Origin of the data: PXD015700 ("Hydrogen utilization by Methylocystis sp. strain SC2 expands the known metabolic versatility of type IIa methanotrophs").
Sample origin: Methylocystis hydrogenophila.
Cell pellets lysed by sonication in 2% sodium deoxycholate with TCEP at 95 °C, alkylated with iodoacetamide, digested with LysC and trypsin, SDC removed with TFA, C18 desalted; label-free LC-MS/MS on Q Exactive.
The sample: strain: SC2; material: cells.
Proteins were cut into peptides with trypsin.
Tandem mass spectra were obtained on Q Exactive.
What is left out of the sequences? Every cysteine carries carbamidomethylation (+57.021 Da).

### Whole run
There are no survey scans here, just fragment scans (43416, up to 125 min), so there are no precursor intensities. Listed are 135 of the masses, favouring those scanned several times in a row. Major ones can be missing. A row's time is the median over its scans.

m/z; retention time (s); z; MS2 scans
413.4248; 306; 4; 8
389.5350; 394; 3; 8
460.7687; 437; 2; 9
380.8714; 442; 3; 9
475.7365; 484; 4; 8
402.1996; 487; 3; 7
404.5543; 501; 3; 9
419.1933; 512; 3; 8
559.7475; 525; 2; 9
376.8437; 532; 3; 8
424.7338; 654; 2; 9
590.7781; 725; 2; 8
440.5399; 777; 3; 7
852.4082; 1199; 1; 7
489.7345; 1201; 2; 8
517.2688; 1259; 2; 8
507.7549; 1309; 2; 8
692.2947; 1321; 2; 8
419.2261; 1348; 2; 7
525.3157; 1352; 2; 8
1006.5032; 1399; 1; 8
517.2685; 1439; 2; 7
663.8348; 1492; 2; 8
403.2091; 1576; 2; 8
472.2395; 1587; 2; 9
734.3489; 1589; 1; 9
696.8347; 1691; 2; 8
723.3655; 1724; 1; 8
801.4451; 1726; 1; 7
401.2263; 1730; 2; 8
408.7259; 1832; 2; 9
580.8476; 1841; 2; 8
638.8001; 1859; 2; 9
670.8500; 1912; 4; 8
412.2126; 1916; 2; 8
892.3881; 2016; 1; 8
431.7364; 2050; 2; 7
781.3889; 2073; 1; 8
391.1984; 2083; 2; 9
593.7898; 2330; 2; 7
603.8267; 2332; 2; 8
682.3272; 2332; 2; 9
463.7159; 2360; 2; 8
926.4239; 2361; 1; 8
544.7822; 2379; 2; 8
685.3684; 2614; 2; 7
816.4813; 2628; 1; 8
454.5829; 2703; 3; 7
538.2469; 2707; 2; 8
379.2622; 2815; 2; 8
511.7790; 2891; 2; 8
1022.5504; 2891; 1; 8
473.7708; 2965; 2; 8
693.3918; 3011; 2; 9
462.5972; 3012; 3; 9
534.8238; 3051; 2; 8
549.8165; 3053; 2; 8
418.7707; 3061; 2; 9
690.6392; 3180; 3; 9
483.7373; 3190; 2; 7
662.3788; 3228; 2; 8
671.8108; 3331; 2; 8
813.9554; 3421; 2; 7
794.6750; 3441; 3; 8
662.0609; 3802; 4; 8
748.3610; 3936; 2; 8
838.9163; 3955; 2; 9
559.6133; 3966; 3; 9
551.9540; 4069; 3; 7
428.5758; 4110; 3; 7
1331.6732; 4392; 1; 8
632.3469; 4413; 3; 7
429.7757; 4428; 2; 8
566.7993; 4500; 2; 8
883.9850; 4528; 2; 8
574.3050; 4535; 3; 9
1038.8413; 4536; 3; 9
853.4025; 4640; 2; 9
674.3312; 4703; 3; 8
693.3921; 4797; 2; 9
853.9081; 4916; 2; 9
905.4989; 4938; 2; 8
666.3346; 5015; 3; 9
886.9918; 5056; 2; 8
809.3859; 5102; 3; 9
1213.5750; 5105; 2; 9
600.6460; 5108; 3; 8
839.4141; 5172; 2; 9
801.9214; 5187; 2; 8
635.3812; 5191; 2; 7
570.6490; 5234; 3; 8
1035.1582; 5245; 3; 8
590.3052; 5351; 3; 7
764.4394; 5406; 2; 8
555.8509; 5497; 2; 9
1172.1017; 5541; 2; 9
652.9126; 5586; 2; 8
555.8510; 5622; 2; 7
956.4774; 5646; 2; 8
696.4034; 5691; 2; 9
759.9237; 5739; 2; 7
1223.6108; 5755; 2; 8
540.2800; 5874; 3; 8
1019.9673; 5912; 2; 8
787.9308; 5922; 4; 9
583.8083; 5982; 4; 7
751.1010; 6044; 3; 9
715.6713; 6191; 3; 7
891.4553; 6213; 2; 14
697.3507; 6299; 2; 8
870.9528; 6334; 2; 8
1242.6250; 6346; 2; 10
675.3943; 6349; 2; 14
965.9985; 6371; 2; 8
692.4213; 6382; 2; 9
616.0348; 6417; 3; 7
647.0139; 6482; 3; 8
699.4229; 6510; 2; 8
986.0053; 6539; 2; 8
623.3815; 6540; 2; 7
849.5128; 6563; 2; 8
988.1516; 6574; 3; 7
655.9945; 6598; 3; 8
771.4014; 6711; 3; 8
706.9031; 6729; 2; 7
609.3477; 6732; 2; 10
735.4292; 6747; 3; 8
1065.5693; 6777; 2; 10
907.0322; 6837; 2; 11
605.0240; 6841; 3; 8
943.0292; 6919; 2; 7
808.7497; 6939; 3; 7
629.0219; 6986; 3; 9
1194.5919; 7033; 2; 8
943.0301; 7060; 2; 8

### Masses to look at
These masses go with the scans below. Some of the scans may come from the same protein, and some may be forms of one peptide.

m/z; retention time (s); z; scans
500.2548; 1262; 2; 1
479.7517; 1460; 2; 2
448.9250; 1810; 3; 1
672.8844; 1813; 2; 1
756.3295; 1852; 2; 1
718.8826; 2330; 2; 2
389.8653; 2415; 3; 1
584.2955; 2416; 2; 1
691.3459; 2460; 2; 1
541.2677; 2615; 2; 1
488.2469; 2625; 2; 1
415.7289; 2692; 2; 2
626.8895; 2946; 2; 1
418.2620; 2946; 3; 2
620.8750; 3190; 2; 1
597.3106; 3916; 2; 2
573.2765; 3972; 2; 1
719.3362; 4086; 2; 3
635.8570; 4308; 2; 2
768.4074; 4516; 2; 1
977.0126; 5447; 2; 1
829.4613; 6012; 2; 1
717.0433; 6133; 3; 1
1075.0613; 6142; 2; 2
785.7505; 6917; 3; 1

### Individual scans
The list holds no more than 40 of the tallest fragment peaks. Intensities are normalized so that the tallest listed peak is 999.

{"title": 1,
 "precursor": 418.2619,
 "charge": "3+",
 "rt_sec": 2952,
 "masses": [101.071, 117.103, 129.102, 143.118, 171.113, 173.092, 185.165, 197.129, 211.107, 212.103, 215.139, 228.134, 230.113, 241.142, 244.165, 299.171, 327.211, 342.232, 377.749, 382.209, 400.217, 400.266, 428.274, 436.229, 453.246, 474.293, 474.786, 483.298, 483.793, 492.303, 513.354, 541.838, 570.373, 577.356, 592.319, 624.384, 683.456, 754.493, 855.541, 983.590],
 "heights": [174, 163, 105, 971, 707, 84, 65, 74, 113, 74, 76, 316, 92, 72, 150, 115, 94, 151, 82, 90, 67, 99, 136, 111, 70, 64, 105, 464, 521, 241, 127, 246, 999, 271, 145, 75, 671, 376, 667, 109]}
What each peak is:
244.165,y2 +PK
400.266,y3 +R
513.354,y4 +L
570.373,y5 +G
683.456,y6 +L
342.232,y6^2
754.493,y7 +A
377.749,y7^2
855.541,y8 +T
428.274,y8^2
983.590,y9 +Q
492.303,y9^2
541.838,y10^2 +V
577.356,y11^2 +A
171.113,b2 +VA
129.102,y1-H2O
483.298,y9-H2O^2
483.793,y9-NH3^2
143.118,a2
173.092,int TA
212.103,int QT-H2O
228.134,int VQ
230.113,int QT
299.171,int AVQ
327.211,int GLR
400.217,int AVQT
101.071,imm. Q
Likeliest peptide: VAVQTALGLRPK
Confidence in the match: near certain, 99%

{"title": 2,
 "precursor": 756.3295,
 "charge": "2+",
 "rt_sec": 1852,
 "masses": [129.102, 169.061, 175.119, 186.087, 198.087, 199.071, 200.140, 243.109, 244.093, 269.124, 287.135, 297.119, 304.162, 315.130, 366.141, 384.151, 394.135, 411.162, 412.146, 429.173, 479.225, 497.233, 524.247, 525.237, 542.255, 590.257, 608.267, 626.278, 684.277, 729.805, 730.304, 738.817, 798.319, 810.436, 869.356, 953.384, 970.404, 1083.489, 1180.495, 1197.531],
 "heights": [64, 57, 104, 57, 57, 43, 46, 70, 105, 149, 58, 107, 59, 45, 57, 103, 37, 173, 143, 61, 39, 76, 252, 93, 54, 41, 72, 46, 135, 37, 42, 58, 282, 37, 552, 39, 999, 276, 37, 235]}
What each peak is: nothing assigned
Likeliest peptide: no peptide assigned

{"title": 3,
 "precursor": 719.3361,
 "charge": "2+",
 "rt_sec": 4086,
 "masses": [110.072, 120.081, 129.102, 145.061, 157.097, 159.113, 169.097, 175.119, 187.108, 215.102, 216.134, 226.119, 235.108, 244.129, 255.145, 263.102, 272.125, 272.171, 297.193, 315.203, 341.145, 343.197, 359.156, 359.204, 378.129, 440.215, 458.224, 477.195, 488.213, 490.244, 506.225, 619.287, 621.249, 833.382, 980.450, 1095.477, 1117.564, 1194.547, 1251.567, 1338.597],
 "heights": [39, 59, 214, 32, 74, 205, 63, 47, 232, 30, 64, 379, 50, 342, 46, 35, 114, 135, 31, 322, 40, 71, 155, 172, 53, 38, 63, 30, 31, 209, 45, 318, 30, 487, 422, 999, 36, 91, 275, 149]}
What each peak is:
175.119,y1 +R
272.171,y2 +P
490.244,y4 +M[+15.9949]A
619.287,y5 +E
833.382,y7 +DV
980.450,y8 +F
1194.547,y10 +VD
1251.567,y11 +G
1338.597,y12 +S
187.108,b2 +VS
244.129,b3 +G
343.197,b4 +V
458.224,b5 +D
255.145,y2-NH3
169.097,b2-H2O
226.119,b3-H2O
440.215,b5-H2O
159.113,a2
216.134,a3
315.203,a4
129.102,int GV-CO
145.061,int SG
157.097,int GV
215.102,int VD
235.108,int DF-CO
263.102,int DF
272.125,int GVD
359.156,int SGVD
378.129,int DFD
477.195,int VDFD
120.081,imm. F
Likeliest peptide: VSGVDFDVEM[+15.9949]APR
Confidence in the match: near certain, 99%

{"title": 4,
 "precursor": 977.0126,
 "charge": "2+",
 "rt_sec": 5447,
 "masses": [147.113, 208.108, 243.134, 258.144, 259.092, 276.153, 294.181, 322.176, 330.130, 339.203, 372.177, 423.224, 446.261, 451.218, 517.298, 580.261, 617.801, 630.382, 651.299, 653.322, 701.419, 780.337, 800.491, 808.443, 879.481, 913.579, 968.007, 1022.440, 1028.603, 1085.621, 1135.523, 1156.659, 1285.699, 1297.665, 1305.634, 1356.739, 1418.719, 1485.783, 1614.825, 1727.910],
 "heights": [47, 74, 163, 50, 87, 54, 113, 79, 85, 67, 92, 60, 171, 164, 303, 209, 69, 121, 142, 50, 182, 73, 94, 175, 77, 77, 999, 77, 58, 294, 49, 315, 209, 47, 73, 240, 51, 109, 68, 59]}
What each peak is:
147.113,y1 +K
276.153,y2 +E
446.261,y4 +GL
517.298,y5 +A
630.382,y6 +I
701.419,y7 +A
800.491,y8 +V
913.579,y9 +I
1028.603,y10 +D
1085.621,y11 +G
1156.659,y12 +A
1285.699,y13 +E
1356.739,y14 +A
1485.783,y15 +E
1614.825,y16 +E
1727.910,y17 +I
339.203,b3 +QPI
258.144,y2-H2O
208.108,b2-H2O
322.176,b3-NH3
451.218,b4-NH3
580.261,b5-NH3
651.299,b6-NH3
780.337,b7-NH3
1022.440,b10-H2O
1135.523,b11-H2O
1305.634,b13-H2O
1418.719,b14-H2O
968.007,prec-H2O^2
243.134,int IE
259.092,int EE
330.130,int EEA
372.177,int IEE
Likeliest peptide: QPIEEAEAGDIVAIAGLEK
Confidence in the match: near certain, 99%

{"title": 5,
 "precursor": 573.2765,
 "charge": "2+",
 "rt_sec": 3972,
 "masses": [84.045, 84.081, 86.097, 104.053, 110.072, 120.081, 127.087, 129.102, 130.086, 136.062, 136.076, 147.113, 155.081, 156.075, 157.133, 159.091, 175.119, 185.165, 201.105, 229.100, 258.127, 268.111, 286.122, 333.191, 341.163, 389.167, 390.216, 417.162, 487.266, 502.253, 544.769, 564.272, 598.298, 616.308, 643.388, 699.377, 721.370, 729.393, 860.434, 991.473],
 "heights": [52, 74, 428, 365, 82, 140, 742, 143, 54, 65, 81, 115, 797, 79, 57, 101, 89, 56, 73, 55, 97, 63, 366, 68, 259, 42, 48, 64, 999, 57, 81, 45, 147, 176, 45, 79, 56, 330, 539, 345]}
What each peak is:
147.113,y1 +K
333.191,y2 +W
390.216,y3 +G
487.266,y4 +P
616.308,y5 +E
729.393,y6 +I
860.434,y7 +M
991.473,y8 +M
544.769,y9^2 +P
155.081,b2 +GP
286.122,b3 +M
417.162,b4 +M
129.102,y1-H2O
130.086,y1-NH3
598.298,y5-H2O
268.111,b3-H2O
127.087,a2
258.127,a3
389.167,a4
564.272,prec-H2O^2
201.105,int PM-CO
229.100,int PM
341.163,int PGW
84.045,imm. E-H2O
84.081,imm. K-NH3
86.097,imm. L/I
104.053,imm. M
159.091,imm. W
Likeliest peptide: GPMMIEPGWK
Confidence in the match: near certain, 99%

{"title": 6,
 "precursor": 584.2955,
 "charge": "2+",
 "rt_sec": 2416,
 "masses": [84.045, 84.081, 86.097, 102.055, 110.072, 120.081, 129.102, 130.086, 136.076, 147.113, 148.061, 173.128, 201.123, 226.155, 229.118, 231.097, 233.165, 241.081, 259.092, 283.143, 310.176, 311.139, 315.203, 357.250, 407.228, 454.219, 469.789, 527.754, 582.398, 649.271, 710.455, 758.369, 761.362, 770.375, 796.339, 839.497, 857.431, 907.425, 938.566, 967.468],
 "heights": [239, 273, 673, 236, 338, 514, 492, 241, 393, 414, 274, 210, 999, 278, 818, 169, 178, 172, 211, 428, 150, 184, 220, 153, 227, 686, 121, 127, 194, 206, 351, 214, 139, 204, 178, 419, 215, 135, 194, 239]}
What each peak is:
147.113,y1 +K
310.176,y2 +Y
407.228,y3 +P
770.375,y6 +EYA
907.425,y7 +H
454.219,y7^2
527.754,y8^2 +F
761.362,b6
129.102,y1-H2O
130.086,y1-NH3
233.165,a2
84.045,imm. E-H2O
84.081,imm. K-NH3
86.097,imm. L/I
102.055,imm. E
110.072,imm. H
120.081,imm. F
136.076,imm. Y
Likeliest peptide: LFHEYAPYK
Confidence in the match: near certain, 99%
Looks chimeric with: DLVEGAPKPIK (2+), giving b2 229.118, y3 357.250, y5 582.398, y7 710.455, y8 839.497, y9 938.566

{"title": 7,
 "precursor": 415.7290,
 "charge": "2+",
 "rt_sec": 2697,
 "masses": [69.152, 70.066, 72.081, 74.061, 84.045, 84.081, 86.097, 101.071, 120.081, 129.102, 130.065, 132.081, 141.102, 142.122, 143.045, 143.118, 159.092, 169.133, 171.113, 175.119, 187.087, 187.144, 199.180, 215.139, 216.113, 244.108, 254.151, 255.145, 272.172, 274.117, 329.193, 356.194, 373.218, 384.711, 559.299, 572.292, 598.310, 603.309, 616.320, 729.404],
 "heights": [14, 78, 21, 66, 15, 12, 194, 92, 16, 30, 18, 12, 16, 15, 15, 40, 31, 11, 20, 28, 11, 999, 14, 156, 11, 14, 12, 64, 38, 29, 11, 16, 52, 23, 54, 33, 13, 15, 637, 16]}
What each peak is:
175.119,y1 +R
272.172,y2 +P
373.218,y3 +T
559.299,y4 +W
616.320,y5 +G
729.404,y6 +L
215.139,b2 +TL
255.145,y2-NH3
356.194,y3-NH3
598.310,y5-H2O
254.151,b3-H2O
74.061,a1
187.144,a2
143.118,int LG-CO
171.113,int LG
216.113,int GW-CO
244.108,int GW
70.066,imm. P
86.097,imm. L/I
159.092,imm. W
Likeliest peptide: TLGWTPR
Confidence in the match: near certain, 99%

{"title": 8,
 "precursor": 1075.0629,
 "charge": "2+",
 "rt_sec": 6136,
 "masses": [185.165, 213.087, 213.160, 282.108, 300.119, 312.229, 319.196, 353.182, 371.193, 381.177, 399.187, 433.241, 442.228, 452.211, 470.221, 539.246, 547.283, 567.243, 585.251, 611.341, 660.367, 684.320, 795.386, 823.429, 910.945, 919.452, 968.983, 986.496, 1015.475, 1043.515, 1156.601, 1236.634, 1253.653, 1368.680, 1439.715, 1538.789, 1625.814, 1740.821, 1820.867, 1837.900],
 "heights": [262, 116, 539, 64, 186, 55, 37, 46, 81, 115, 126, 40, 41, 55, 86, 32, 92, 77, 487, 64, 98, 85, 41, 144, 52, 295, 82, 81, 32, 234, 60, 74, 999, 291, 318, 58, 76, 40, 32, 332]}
What each peak is:
319.196,y3 +TAK
433.241,y4 +N
547.283,y5 +N
660.367,y6 +L
823.429,y7 +Y
986.496,y8 +Y
1043.515,y9 +G
1156.601,y10 +L
1253.653,y11 +P
1368.680,y12 +D
1439.715,y13 +A
1538.789,y14 +V
1625.814,y15 +S
1837.900,y17 +PD
919.452,y17^2
968.983,y18^2 +V
213.160,b2 +IV
312.229,b3 +V
611.341,b6 +PDS
1236.634,y11-NH3
1820.867,y17-NH3
910.945,y17-NH3^2
185.165,a2
213.087,int PD
282.108,int PDS-H2O
300.119,int PDS
399.187,int VPDS
470.221,int PDSVA
585.251,int PDSVAD
Likeliest peptide: IVVPDSVADPLGYYLNNTAK
Confidence in the match: near certain, 99%

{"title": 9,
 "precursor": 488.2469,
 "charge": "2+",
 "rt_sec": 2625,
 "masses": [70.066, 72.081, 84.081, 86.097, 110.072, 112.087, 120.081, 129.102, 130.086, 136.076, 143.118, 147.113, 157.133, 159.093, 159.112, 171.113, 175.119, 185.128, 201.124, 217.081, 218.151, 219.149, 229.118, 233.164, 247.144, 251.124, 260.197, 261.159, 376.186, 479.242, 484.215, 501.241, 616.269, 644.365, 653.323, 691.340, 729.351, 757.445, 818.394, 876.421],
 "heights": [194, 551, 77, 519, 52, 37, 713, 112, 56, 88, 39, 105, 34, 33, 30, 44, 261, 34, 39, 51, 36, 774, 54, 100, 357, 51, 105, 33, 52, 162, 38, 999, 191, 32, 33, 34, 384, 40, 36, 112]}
What each peak is:
175.119,y1 +R
501.241,y4 +PND
251.124,y4^2
616.269,y5 +D
729.351,y6 +L
876.421,y7 +F
247.144,b2 +VF
484.215,y4-NH3
219.149,a2
479.242,prec-H2O^2
201.124,int LD-CO
229.118,int LD
233.164,int FL-CO
261.159,int FL
376.186,int FLD
70.066,imm. P
72.081,imm. V
86.097,imm. L/I
112.087,imm. R-NH3
120.081,imm. F
Likeliest peptide: VFLDPNDR
Confidence in the match: near certain, 99%

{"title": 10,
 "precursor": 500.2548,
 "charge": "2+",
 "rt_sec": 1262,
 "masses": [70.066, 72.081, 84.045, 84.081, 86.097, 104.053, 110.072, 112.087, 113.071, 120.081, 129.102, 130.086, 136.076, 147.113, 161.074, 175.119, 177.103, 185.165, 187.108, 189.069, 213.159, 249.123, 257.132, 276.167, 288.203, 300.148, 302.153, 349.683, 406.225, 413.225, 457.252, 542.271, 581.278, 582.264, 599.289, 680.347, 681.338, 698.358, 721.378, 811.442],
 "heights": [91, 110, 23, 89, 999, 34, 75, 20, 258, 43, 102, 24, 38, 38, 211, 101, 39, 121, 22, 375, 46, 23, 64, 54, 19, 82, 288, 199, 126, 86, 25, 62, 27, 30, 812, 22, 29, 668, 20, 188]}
What each peak is:
175.119,y1 +R
276.167,y2 +T
413.225,y3 +H
542.271,y4 +E
599.289,y5 +G
300.148,y5^2
698.358,y6 +V
349.683,y6^2
811.442,y7 +I
406.225,y7^2
189.069,b2 +GM
302.153,b3 +I
581.278,y5-H2O
582.264,y5-NH3
680.347,y6-H2O
681.338,y6-NH3
161.074,a2
185.165,int IV-CO
213.159,int IV
72.081,imm. V
84.045,imm. E-H2O
86.097,imm. L/I
104.053,imm. M
110.072,imm. H
112.087,imm. R-NH3
Likeliest peptide: GMIVGEHTR
Confidence in the match: near certain, 99%

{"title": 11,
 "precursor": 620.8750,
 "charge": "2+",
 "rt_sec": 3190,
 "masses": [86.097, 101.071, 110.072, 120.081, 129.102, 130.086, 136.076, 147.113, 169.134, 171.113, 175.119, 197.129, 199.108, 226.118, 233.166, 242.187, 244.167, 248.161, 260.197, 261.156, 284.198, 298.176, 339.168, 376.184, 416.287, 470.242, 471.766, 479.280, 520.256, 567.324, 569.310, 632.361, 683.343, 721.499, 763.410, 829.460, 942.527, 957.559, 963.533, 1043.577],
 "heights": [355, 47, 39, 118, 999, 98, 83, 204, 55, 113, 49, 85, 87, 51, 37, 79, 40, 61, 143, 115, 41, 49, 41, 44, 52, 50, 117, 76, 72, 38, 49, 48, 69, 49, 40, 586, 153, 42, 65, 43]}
What each peak is:
147.113,y1 +K
261.156,y2 +N
520.256,y4 +CV
829.460,y7 +PIV
957.559,y8 +K
479.280,y8^2
171.113,b2 +IG
284.198,b3 +L
721.499,b7
129.102,y1-H2O
130.086,y1-NH3
470.242,int PIVC
569.310,int PIVCV
86.097,imm. L/I
Likeliest peptide: IGLKPIVCVNK
Confidence in the match: near certain, 99%

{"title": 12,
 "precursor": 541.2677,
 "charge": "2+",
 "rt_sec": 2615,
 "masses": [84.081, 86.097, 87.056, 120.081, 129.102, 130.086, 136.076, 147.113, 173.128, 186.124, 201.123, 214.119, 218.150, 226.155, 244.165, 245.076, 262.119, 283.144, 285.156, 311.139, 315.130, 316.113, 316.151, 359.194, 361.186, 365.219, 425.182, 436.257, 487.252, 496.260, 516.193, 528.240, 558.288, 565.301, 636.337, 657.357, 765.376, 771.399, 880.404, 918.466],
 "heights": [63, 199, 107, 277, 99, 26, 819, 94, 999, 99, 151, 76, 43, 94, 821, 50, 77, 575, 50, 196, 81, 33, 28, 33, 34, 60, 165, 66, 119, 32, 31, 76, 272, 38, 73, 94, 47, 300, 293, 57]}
What each peak is:
147.113,y1 +K
244.165,y2 +P
359.194,y3 +D
487.252,y5 +GA
558.288,y6 +A
657.357,y7 +V
771.399,y8 +N
918.466,y9 +F
311.139,b2 +YF
425.182,b3 +N
129.102,y1-H2O
130.086,y1-NH3
226.155,y2-H2O
283.144,a2
186.124,int NV-CO
214.119,int NV
262.119,int FN
285.156,int NVA
315.130,int AGAD
361.186,int FNV
84.081,imm. K-NH3
87.056,imm. N
120.081,imm. F
136.076,imm. Y
Likeliest peptide: YFNVAGADPK
Confidence in the match: near certain, 99%
Looks chimeric with: SIDEAEAFAK (2+), giving b2 201.123, y2 218.150, b3 316.151, y3 365.219, y4 436.257, y5 565.301, y6 636.337, y7 765.376, y8 880.404

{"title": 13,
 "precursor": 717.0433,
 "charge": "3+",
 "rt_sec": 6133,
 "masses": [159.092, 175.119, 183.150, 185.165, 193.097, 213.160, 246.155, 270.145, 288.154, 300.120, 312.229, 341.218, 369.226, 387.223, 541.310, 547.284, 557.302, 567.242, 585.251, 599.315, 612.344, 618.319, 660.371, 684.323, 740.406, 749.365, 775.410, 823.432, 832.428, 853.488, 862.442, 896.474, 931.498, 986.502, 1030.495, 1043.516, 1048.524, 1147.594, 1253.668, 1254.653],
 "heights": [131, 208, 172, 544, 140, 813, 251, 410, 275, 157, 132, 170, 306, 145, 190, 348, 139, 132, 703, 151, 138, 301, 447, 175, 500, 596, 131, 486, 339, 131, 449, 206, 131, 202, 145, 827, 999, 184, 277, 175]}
The same neutral mass as scan 8, at another charge and at about the same time. The peaks in common include that scan's b2, b3, y5, y6, y7, y8 and y9.
What each peak is:
547.284,y5
660.371,y6 +L
823.432,y7 +Y
986.502,y8 +Y
1043.516,y9 +G
213.160,b2 +IV
312.229,b3 +V
896.474,b9
185.165,a2
300.120,int PDS
585.251,int PDSVAD
Likeliest peptide: IVVPDSVADPLGYYLNNTAK
Confidence in the match: very likely, 90%

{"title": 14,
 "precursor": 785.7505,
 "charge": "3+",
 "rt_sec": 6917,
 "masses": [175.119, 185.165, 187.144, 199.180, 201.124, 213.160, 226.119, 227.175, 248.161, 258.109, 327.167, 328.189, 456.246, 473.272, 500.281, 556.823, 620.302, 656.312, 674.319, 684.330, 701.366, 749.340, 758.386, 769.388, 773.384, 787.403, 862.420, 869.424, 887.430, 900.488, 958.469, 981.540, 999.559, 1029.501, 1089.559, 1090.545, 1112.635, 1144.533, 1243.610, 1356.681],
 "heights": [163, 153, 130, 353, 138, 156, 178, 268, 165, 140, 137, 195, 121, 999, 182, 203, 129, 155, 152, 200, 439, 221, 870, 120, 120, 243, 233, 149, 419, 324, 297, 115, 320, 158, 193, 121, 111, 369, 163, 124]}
What each peak is:
248.161,y2 +TK
473.272,y4 +PQ
701.366,y6 +PM
758.386,y7 +G
887.430,y8 +E
958.469,y9 +A
1029.501,y10 +A
1144.533,y11 +D
1243.610,y12 +V
1356.681,y13 +L
227.175,b2 +IL
787.403,b8
900.488,b9 +I
999.559,b10 +V
1112.635,b11 +L
456.246,y4-NH3
869.424,y8-H2O
769.388,b8-H2O
981.540,b10-H2O
199.180,a2
185.165,int IV-CO
201.124,int LS
213.160,int IV
226.119,int PQ
258.109,int DAA
327.167,int PQT
328.189,int LVD
Likeliest peptide: ILSMVDGAIVLVDAAEGPMPQTK
Confidence in the match: near certain, 99%

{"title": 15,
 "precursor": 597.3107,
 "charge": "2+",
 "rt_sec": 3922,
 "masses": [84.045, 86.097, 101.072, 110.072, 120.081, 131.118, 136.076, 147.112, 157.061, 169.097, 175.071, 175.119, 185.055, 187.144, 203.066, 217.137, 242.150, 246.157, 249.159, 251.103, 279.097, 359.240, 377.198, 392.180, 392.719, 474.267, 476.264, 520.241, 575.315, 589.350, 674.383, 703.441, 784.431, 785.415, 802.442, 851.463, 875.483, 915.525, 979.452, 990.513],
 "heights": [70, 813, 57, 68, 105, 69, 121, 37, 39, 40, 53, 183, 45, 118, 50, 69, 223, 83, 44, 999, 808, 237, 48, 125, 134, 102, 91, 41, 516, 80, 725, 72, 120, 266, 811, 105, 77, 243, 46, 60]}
What each peak is:
175.119,y1 +R
246.157,y2 +A
359.240,y3 +L
474.267,y4 +D
575.315,y5 +T
674.383,y6 +V
802.442,y7 +Q
915.525,y8 +I
279.097,b2 +DY
392.180,b3 +I
520.241,b4 +Q
784.431,y7-H2O
785.415,y7-NH3
392.719,y7-H2O^2
251.103,a2
242.150,int IQ
84.045,imm. Q-NH3
86.097,imm. L/I
101.072,imm. Q
136.076,imm. Y
Likeliest peptide: DYIQVTDLAR
Confidence in the match: near certain, 99%

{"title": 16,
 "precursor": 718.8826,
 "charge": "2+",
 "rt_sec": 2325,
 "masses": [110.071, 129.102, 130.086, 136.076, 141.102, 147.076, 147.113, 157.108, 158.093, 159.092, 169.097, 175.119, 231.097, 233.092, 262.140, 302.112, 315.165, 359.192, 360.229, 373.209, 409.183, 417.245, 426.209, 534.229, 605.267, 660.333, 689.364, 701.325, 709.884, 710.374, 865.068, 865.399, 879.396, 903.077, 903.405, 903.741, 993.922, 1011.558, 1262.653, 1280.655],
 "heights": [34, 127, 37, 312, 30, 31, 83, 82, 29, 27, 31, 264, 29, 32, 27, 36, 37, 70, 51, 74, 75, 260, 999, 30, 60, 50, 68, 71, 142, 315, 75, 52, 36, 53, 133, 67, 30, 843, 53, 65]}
What each peak is:
175.119,y1 +R
1011.558,y10
1280.655,y13 +PGD
426.209,b4
1262.653,b13
157.108,y1-H2O
158.093,y1-NH3
409.183,b4-NH3
709.884,prec-H2O^2
710.374,prec-NH3^2
141.102,int PA-CO
169.097,int PA
Likeliest peptide: RPGDPAAIVAANER
Confidence in the match: toss-up, 60%
Alternatives: something else, toss-up, 40%

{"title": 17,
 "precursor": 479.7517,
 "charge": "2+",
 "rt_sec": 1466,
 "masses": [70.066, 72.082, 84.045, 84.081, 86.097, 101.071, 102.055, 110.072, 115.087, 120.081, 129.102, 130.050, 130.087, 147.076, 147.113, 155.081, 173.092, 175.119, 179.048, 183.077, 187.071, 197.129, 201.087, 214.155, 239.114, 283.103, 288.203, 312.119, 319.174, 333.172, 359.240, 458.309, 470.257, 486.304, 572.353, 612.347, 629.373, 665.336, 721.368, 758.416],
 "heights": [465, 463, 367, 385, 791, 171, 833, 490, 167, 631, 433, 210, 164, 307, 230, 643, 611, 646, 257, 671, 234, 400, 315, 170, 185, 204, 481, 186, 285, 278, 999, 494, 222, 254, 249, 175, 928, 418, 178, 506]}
What each peak is:
175.119,y1 +R
288.203,y2 +L
359.240,y3 +A
458.309,y4 +V
572.353,y5 +N
629.373,y6 +G
758.416,y7 +E
201.087,b2 +EA
612.347,y6-NH3
183.077,b2-H2O
312.119,b3-H2O
102.055,a1
173.092,a2
187.071,int EG
72.082,imm. V
84.045,imm. E-H2O
86.097,imm. L/I
Likeliest peptide: EAEGNVALR
Confidence in the match: near certain, 99%

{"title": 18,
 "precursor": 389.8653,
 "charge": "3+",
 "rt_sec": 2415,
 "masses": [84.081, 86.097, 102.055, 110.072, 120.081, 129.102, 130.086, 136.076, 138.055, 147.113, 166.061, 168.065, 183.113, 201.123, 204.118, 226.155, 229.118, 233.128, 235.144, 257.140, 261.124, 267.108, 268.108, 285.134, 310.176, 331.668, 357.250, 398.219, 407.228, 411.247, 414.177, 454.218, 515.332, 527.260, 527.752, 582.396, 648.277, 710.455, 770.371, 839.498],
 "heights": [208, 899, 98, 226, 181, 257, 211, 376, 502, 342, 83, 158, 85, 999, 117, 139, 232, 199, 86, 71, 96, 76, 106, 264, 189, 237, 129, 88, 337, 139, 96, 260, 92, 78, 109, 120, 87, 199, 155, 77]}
The same neutral mass as scan 6, in a different charge state and at about the same time. Recurring here: that scan's y1, y2, y3, y6, y7^2 and y8^2.
What each peak is:
147.113,y1 +K
310.176,y2 +Y
407.228,y3 +P
204.118,y3^2
770.371,y6 +EYA
454.218,y7^2 +H
527.752,y8^2 +F
398.219,b3 +LFH
527.260,b4 +E
129.102,y1-H2O
130.086,y1-NH3
233.128,int PY-CO
257.140,int FH-CO
261.124,int PY
267.108,int HE
285.134,int FH
414.177,int FHE
84.081,imm. K-NH3
86.097,imm. L/I
102.055,imm. E
110.072,imm. H
120.081,imm. F
136.076,imm. Y
Likeliest peptide: LFHEYAPYK
Confidence in the match: near certain, 99%
Looks chimeric with: DLVEGAPKPIK (3+), giving b2 229.118, y3 357.250, y5 582.396, y7 710.455, y8 839.498

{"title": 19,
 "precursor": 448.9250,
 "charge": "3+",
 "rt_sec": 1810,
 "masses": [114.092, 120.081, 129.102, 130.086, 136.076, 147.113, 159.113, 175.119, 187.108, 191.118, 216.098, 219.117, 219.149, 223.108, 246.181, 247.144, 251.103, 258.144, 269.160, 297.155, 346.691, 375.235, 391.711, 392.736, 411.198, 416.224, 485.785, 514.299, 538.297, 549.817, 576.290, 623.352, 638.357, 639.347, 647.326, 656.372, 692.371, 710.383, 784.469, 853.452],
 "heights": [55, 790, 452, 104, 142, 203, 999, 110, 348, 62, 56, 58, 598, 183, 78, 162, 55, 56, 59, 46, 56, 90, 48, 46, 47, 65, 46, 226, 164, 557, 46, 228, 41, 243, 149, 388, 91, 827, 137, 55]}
What each peak is:
147.113,y1 +K
246.181,y2 +V
159.113,y3^2 +A
656.372,y6 +PNQ
784.469,y7 +K
392.736,y7^2
485.785,y9^2 +SV
514.299,y10^2 +G
549.817,y11^2 +A
623.352,y12^2 +F
247.144,b2 +VF
129.102,y1-H2O
130.086,y1-NH3
639.347,y6-NH3
219.149,a2
187.108,int SV
216.098,int AGS
411.198,int PNQA
120.081,imm. F
Likeliest peptide: VFAGSVKPNQAVK
Confidence in the match: near certain, 99%

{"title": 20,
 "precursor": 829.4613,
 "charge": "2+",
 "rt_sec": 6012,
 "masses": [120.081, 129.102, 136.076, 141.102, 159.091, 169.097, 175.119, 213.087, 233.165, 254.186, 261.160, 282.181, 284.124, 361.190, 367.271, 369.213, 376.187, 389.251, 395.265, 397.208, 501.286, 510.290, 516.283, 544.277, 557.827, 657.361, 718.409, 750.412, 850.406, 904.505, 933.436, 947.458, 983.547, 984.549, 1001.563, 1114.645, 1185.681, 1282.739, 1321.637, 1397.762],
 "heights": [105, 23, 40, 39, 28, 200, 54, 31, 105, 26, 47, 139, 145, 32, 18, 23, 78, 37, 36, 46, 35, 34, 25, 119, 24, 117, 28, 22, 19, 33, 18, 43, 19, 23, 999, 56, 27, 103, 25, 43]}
What each peak is: nothing assigned
Likeliest peptide: no confident match

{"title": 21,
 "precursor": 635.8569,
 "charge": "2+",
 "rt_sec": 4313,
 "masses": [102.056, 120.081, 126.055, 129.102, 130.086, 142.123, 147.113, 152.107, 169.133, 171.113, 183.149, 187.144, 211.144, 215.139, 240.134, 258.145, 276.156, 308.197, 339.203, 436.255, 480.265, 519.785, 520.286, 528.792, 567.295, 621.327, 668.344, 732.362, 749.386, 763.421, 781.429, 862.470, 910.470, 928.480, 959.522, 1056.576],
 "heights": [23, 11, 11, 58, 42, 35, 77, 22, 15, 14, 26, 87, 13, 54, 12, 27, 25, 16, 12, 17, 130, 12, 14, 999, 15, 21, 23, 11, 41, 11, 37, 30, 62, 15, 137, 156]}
What each peak is:
147.113,y1 +K
276.156,y2 +E
621.327,y5 +MTL
749.386,y6 +Q
862.470,y7 +I
959.522,y8 +P
480.265,y8^2
1056.576,y9 +P
528.792,y9^2
215.139,b2 +LT
781.429,b7
129.102,y1-H2O
130.086,y1-NH3
258.145,y2-H2O
732.362,y6-NH3
519.785,y9-H2O^2
763.421,b7-H2O
187.144,a2
183.149,int PI-CO
211.144,int PI
308.197,int PPI
339.203,int PIQ
436.255,int PPIQ
567.295,int PPIQM
668.344,int PPIQMT
102.056,imm. E
520.286,y9-H2O^2 isotope
Likeliest peptide: LTPPIQMTLEK
Confidence in the match: near certain, 99%

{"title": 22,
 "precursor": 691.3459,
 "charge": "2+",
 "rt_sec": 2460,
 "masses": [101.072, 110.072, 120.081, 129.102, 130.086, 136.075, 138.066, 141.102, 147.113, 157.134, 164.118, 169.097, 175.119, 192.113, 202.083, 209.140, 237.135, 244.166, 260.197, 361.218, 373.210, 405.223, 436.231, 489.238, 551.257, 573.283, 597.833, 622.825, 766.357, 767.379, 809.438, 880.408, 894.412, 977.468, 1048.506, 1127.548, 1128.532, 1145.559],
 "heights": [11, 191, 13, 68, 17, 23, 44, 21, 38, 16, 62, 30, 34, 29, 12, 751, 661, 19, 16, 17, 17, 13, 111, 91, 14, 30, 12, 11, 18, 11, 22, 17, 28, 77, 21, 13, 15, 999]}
What each peak is:
175.119,y1 +R
436.231,y4 +GGF
551.257,y5 +D
880.408,y8 +TVE
977.468,y9 +P
489.238,y9^2
1048.506,y10 +A
1145.559,y11 +P
573.283,y11^2
237.135,b2 +HV
405.223,b4 +PA
1127.548,y11-H2O
1128.532,y11-NH3
209.140,a2
141.102,int PA-CO
169.097,int PA
110.072,imm. H
120.081,imm. F
Likeliest peptide: HVPAPTVEDGGFR
Confidence in the match: near certain, 99%

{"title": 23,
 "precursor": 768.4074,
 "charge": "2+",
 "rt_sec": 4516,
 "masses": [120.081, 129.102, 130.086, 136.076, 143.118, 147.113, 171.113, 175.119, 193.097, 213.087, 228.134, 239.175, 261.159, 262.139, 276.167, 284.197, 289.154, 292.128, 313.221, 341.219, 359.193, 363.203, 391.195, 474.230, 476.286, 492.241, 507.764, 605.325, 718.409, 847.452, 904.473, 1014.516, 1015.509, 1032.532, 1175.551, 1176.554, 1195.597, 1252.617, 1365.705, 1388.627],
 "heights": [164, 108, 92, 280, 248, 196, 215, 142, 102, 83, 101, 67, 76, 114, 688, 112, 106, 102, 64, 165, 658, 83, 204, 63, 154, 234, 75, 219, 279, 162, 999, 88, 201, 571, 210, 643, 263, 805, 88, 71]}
What each peak is:
175.119,y1 +R
276.167,y2 +T
391.195,y3 +D
492.241,y4 +T
605.325,y5 +L
718.409,y6 +L
847.452,y7 +E
904.473,y8 +G
1032.532,y9 +Q
1195.597,y10 +Y
1252.617,y11 +G
1365.705,y12 +I
171.113,b2 +GL
284.197,b3 +I
341.219,b4 +G
474.230,y4-H2O
1014.516,y9-H2O
1015.509,y9-NH3
507.764,y9-H2O^2
143.118,a2
313.221,a4
292.128,int YQ
136.076,imm. Y
Likeliest peptide: GLIGYQGELLTDTR
Confidence in the match: near certain, 99%

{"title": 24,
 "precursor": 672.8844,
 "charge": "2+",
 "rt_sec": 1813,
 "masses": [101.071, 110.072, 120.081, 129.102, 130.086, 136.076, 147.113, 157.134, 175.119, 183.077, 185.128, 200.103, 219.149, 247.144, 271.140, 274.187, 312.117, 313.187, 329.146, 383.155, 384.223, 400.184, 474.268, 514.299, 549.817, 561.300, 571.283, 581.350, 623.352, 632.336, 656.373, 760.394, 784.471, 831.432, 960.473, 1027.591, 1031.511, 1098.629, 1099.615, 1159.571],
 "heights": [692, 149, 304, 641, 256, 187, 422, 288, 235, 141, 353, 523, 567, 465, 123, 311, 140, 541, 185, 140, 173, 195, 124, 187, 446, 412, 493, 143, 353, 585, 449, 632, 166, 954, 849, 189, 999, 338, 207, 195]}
The same neutral mass as scan 19, at another charge and at about the same time. Shared peaks include scan 19's b2, y1, y6, y7, y10^2, y11^2 and y12^2.
What each peak is:
147.113,y1 +K
656.373,y6
784.471,y7 +K
1027.591,y10 +GSV
514.299,y10^2
1098.629,y11 +A
549.817,y11^2
623.352,y12^2 +F
247.144,b2 +VF
561.300,b6
129.102,y1-H2O
130.086,y1-NH3
384.223,y7-NH3^2
219.149,a2
101.071,imm. Q
120.081,imm. F
Likeliest peptide: VFAGSVKPNQAVK
Confidence in the match: near certain, 99%
Looks chimeric with: IAQAEAQASAEVR (2+), giving y1 175.119, b2 185.128, y2 274.187, b3 313.187, y4 474.268, y6 632.336, y7 760.394, y8 831.432, y9 960.473, y10 1031.511, y11 1159.571

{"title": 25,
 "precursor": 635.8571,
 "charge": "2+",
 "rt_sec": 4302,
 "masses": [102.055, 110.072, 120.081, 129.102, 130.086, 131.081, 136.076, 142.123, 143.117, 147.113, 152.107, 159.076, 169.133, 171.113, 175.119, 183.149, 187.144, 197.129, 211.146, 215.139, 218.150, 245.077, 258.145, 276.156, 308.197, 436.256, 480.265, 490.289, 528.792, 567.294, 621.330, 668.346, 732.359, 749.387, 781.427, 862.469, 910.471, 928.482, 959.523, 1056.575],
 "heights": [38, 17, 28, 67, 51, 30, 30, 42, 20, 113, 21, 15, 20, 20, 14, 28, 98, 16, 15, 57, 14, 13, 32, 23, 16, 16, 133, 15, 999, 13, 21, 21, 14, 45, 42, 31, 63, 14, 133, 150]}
Same precursor as scan 21 and at about the same time. Recurring here: scan 21's y2, y5, y6, y7, y8, y8^2, y9 and y9^2.
What each peak is:
147.113,y1 +K
276.156,y2 +E
490.289,y4 +TL
621.330,y5 +M
749.387,y6 +Q
862.469,y7 +I
959.523,y8 +P
480.265,y8^2
1056.575,y9 +P
528.792,y9^2
215.139,b2 +LT
781.427,b7
129.102,y1-H2O
130.086,y1-NH3
258.145,y2-H2O
732.359,y6-NH3
197.129,b2-H2O
187.144,a2
183.149,int PI-CO
211.146,int PI
308.197,int PPI
436.256,int PPIQ
567.294,int PPIQM
668.346,int PPIQMT
102.055,imm. E
Likeliest peptide: LTPPIQMTLEK
Confidence in the match: near certain, 99%

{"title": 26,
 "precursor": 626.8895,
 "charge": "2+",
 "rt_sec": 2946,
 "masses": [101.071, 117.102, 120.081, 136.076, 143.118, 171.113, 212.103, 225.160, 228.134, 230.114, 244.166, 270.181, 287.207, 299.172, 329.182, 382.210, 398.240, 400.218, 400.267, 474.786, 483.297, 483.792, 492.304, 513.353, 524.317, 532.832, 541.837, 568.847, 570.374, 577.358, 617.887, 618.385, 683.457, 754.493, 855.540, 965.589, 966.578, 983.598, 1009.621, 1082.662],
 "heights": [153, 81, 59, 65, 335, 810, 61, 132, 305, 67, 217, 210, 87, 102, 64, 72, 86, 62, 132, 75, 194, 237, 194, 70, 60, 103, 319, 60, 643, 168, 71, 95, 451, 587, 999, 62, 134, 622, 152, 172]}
The same neutral mass as scan 1, in a different charge state and at about the same time. Shared peaks include scan 1's y5, y6, y7, y8, y9, y9^2, y10^2 and y11^2.
What each peak is:
244.166,y2 +PK
400.267,y3 +R
513.353,y4 +L
570.374,y5 +G
683.457,y6 +L
754.493,y7 +A
855.540,y8 +T
983.598,y9 +Q
492.304,y9^2
1082.662,y10 +V
541.837,y10^2
577.358,y11^2 +A
171.113,b2 +VA
270.181,b3 +V
398.240,b4 +Q
1009.621,b10
965.589,y9-H2O
966.578,y9-NH3
483.297,y9-H2O^2
483.792,y9-NH3^2
532.832,y10-H2O^2
568.847,y11-NH3^2
143.118,a2
617.887,prec-H2O^2
618.385,prec-NH3^2
212.103,int QT-H2O
228.134,int VQ
230.114,int QT
299.172,int AVQ
329.182,int VQT
400.218,int AVQT
101.071,imm. Q
Likeliest peptide: VAVQTALGLRPK
Confidence in the match: near certain, 99%

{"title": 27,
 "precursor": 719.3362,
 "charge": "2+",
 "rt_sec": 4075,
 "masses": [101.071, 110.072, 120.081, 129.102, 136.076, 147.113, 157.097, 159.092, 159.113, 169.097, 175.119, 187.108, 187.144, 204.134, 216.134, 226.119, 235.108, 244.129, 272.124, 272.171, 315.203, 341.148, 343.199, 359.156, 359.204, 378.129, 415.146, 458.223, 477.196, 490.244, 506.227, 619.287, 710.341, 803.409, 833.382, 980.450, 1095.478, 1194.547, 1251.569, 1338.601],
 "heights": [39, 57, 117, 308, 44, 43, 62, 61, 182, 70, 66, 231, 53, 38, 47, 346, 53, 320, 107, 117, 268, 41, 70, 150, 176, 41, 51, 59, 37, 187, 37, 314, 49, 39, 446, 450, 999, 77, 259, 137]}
Same precursor as scan 3 and at about the same time. The peaks in common include that scan's y2, y4, y5, y7, y8, y10, y11 and y12.
What each peak is:
175.119,y1 +R
272.171,y2 +P
490.244,y4 +M[+15.9949]A
619.287,y5 +E
833.382,y7 +DV
980.450,y8 +F
1194.547,y10 +VD
1251.569,y11 +G
1338.601,y12 +S
187.108,b2 +VS
244.129,b3 +G
343.199,b4 +V
458.223,b5 +D
169.097,b2-H2O
226.119,b3-H2O
159.113,a2
216.134,a3
315.203,a4
129.102,int GV-CO
157.097,int GV
272.124,int GVD
359.156,int SGVD
378.129,int DFD
477.196,int VDFD
120.081,imm. F
Likeliest peptide: VSGVDFDVEM[+15.9949]APR
Confidence in the match: near certain, 99%

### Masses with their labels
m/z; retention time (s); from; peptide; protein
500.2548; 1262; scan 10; GMIVGEHTR; typA
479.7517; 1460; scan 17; EAEGNVALR; typA
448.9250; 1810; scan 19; VFAGSVKPNQAVK; typA
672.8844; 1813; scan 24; VFAGSVKPNQAVK; typA
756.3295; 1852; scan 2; no label; -
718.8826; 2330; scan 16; RPGDPAAIVAANER (uncertain); galE, if the peptide is right
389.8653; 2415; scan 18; LFHEYAPYK; typA
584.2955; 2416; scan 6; LFHEYAPYK; typA
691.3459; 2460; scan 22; HVPAPTVEDGGFR; typA
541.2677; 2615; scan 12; YFNVAGADPK; galE
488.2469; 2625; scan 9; VFLDPNDR; typA
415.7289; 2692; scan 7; TLGWTPR; galE
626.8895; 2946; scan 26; VAVQTALGLRPK; galE
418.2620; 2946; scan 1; VAVQTALGLRPK; galE
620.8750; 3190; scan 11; IGLKPIVCVNK; typA
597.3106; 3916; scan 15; DYIQVTDLAR; a variant or close relative of galE
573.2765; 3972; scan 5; GPMMIEPGWK; typA
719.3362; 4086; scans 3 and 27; VSGVDFDVEM[+15.9949]APR; galE
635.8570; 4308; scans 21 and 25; LTPPIQMTLEK; typA
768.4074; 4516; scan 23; GLIGYQGELLTDTR; typA
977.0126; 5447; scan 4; QPIEEAEAGDIVAIAGLEK; typA
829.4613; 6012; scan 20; no label; -
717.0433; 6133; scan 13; IVVPDSVADPLGYYLNNTAK; galE
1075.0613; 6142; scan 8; IVVPDSVADPLGYYLNNTAK; galE
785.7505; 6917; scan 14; ILSMVDGAIVLVDAAEGPMPQTK; typA

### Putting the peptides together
- Scans 1, 3, 7, 8, 12, 13, 15, 26 and 27: 6 peptides of UDP-glucose 4-epimerase (galE, A0ABX6ELG7, Methylocystis rosea) or of its close relatives. Scan 16 may belong here too.
- Scans 4, 5, 6, 9, 10, 11, 14, 17, 18, 19, 21, 22, 23, 24 and 25: 12 peptides of Large ribosomal subunit assembly factor BipA (typA, A0ABX6EGF6, Methylocystis rosea). These scans cover residues 86-108, 117-127, 191-203, 223-235, 261-279, 336-344, 446-459, 467-475, 506-515, 519-527, 555-565 and 588-595 of its 606 residues.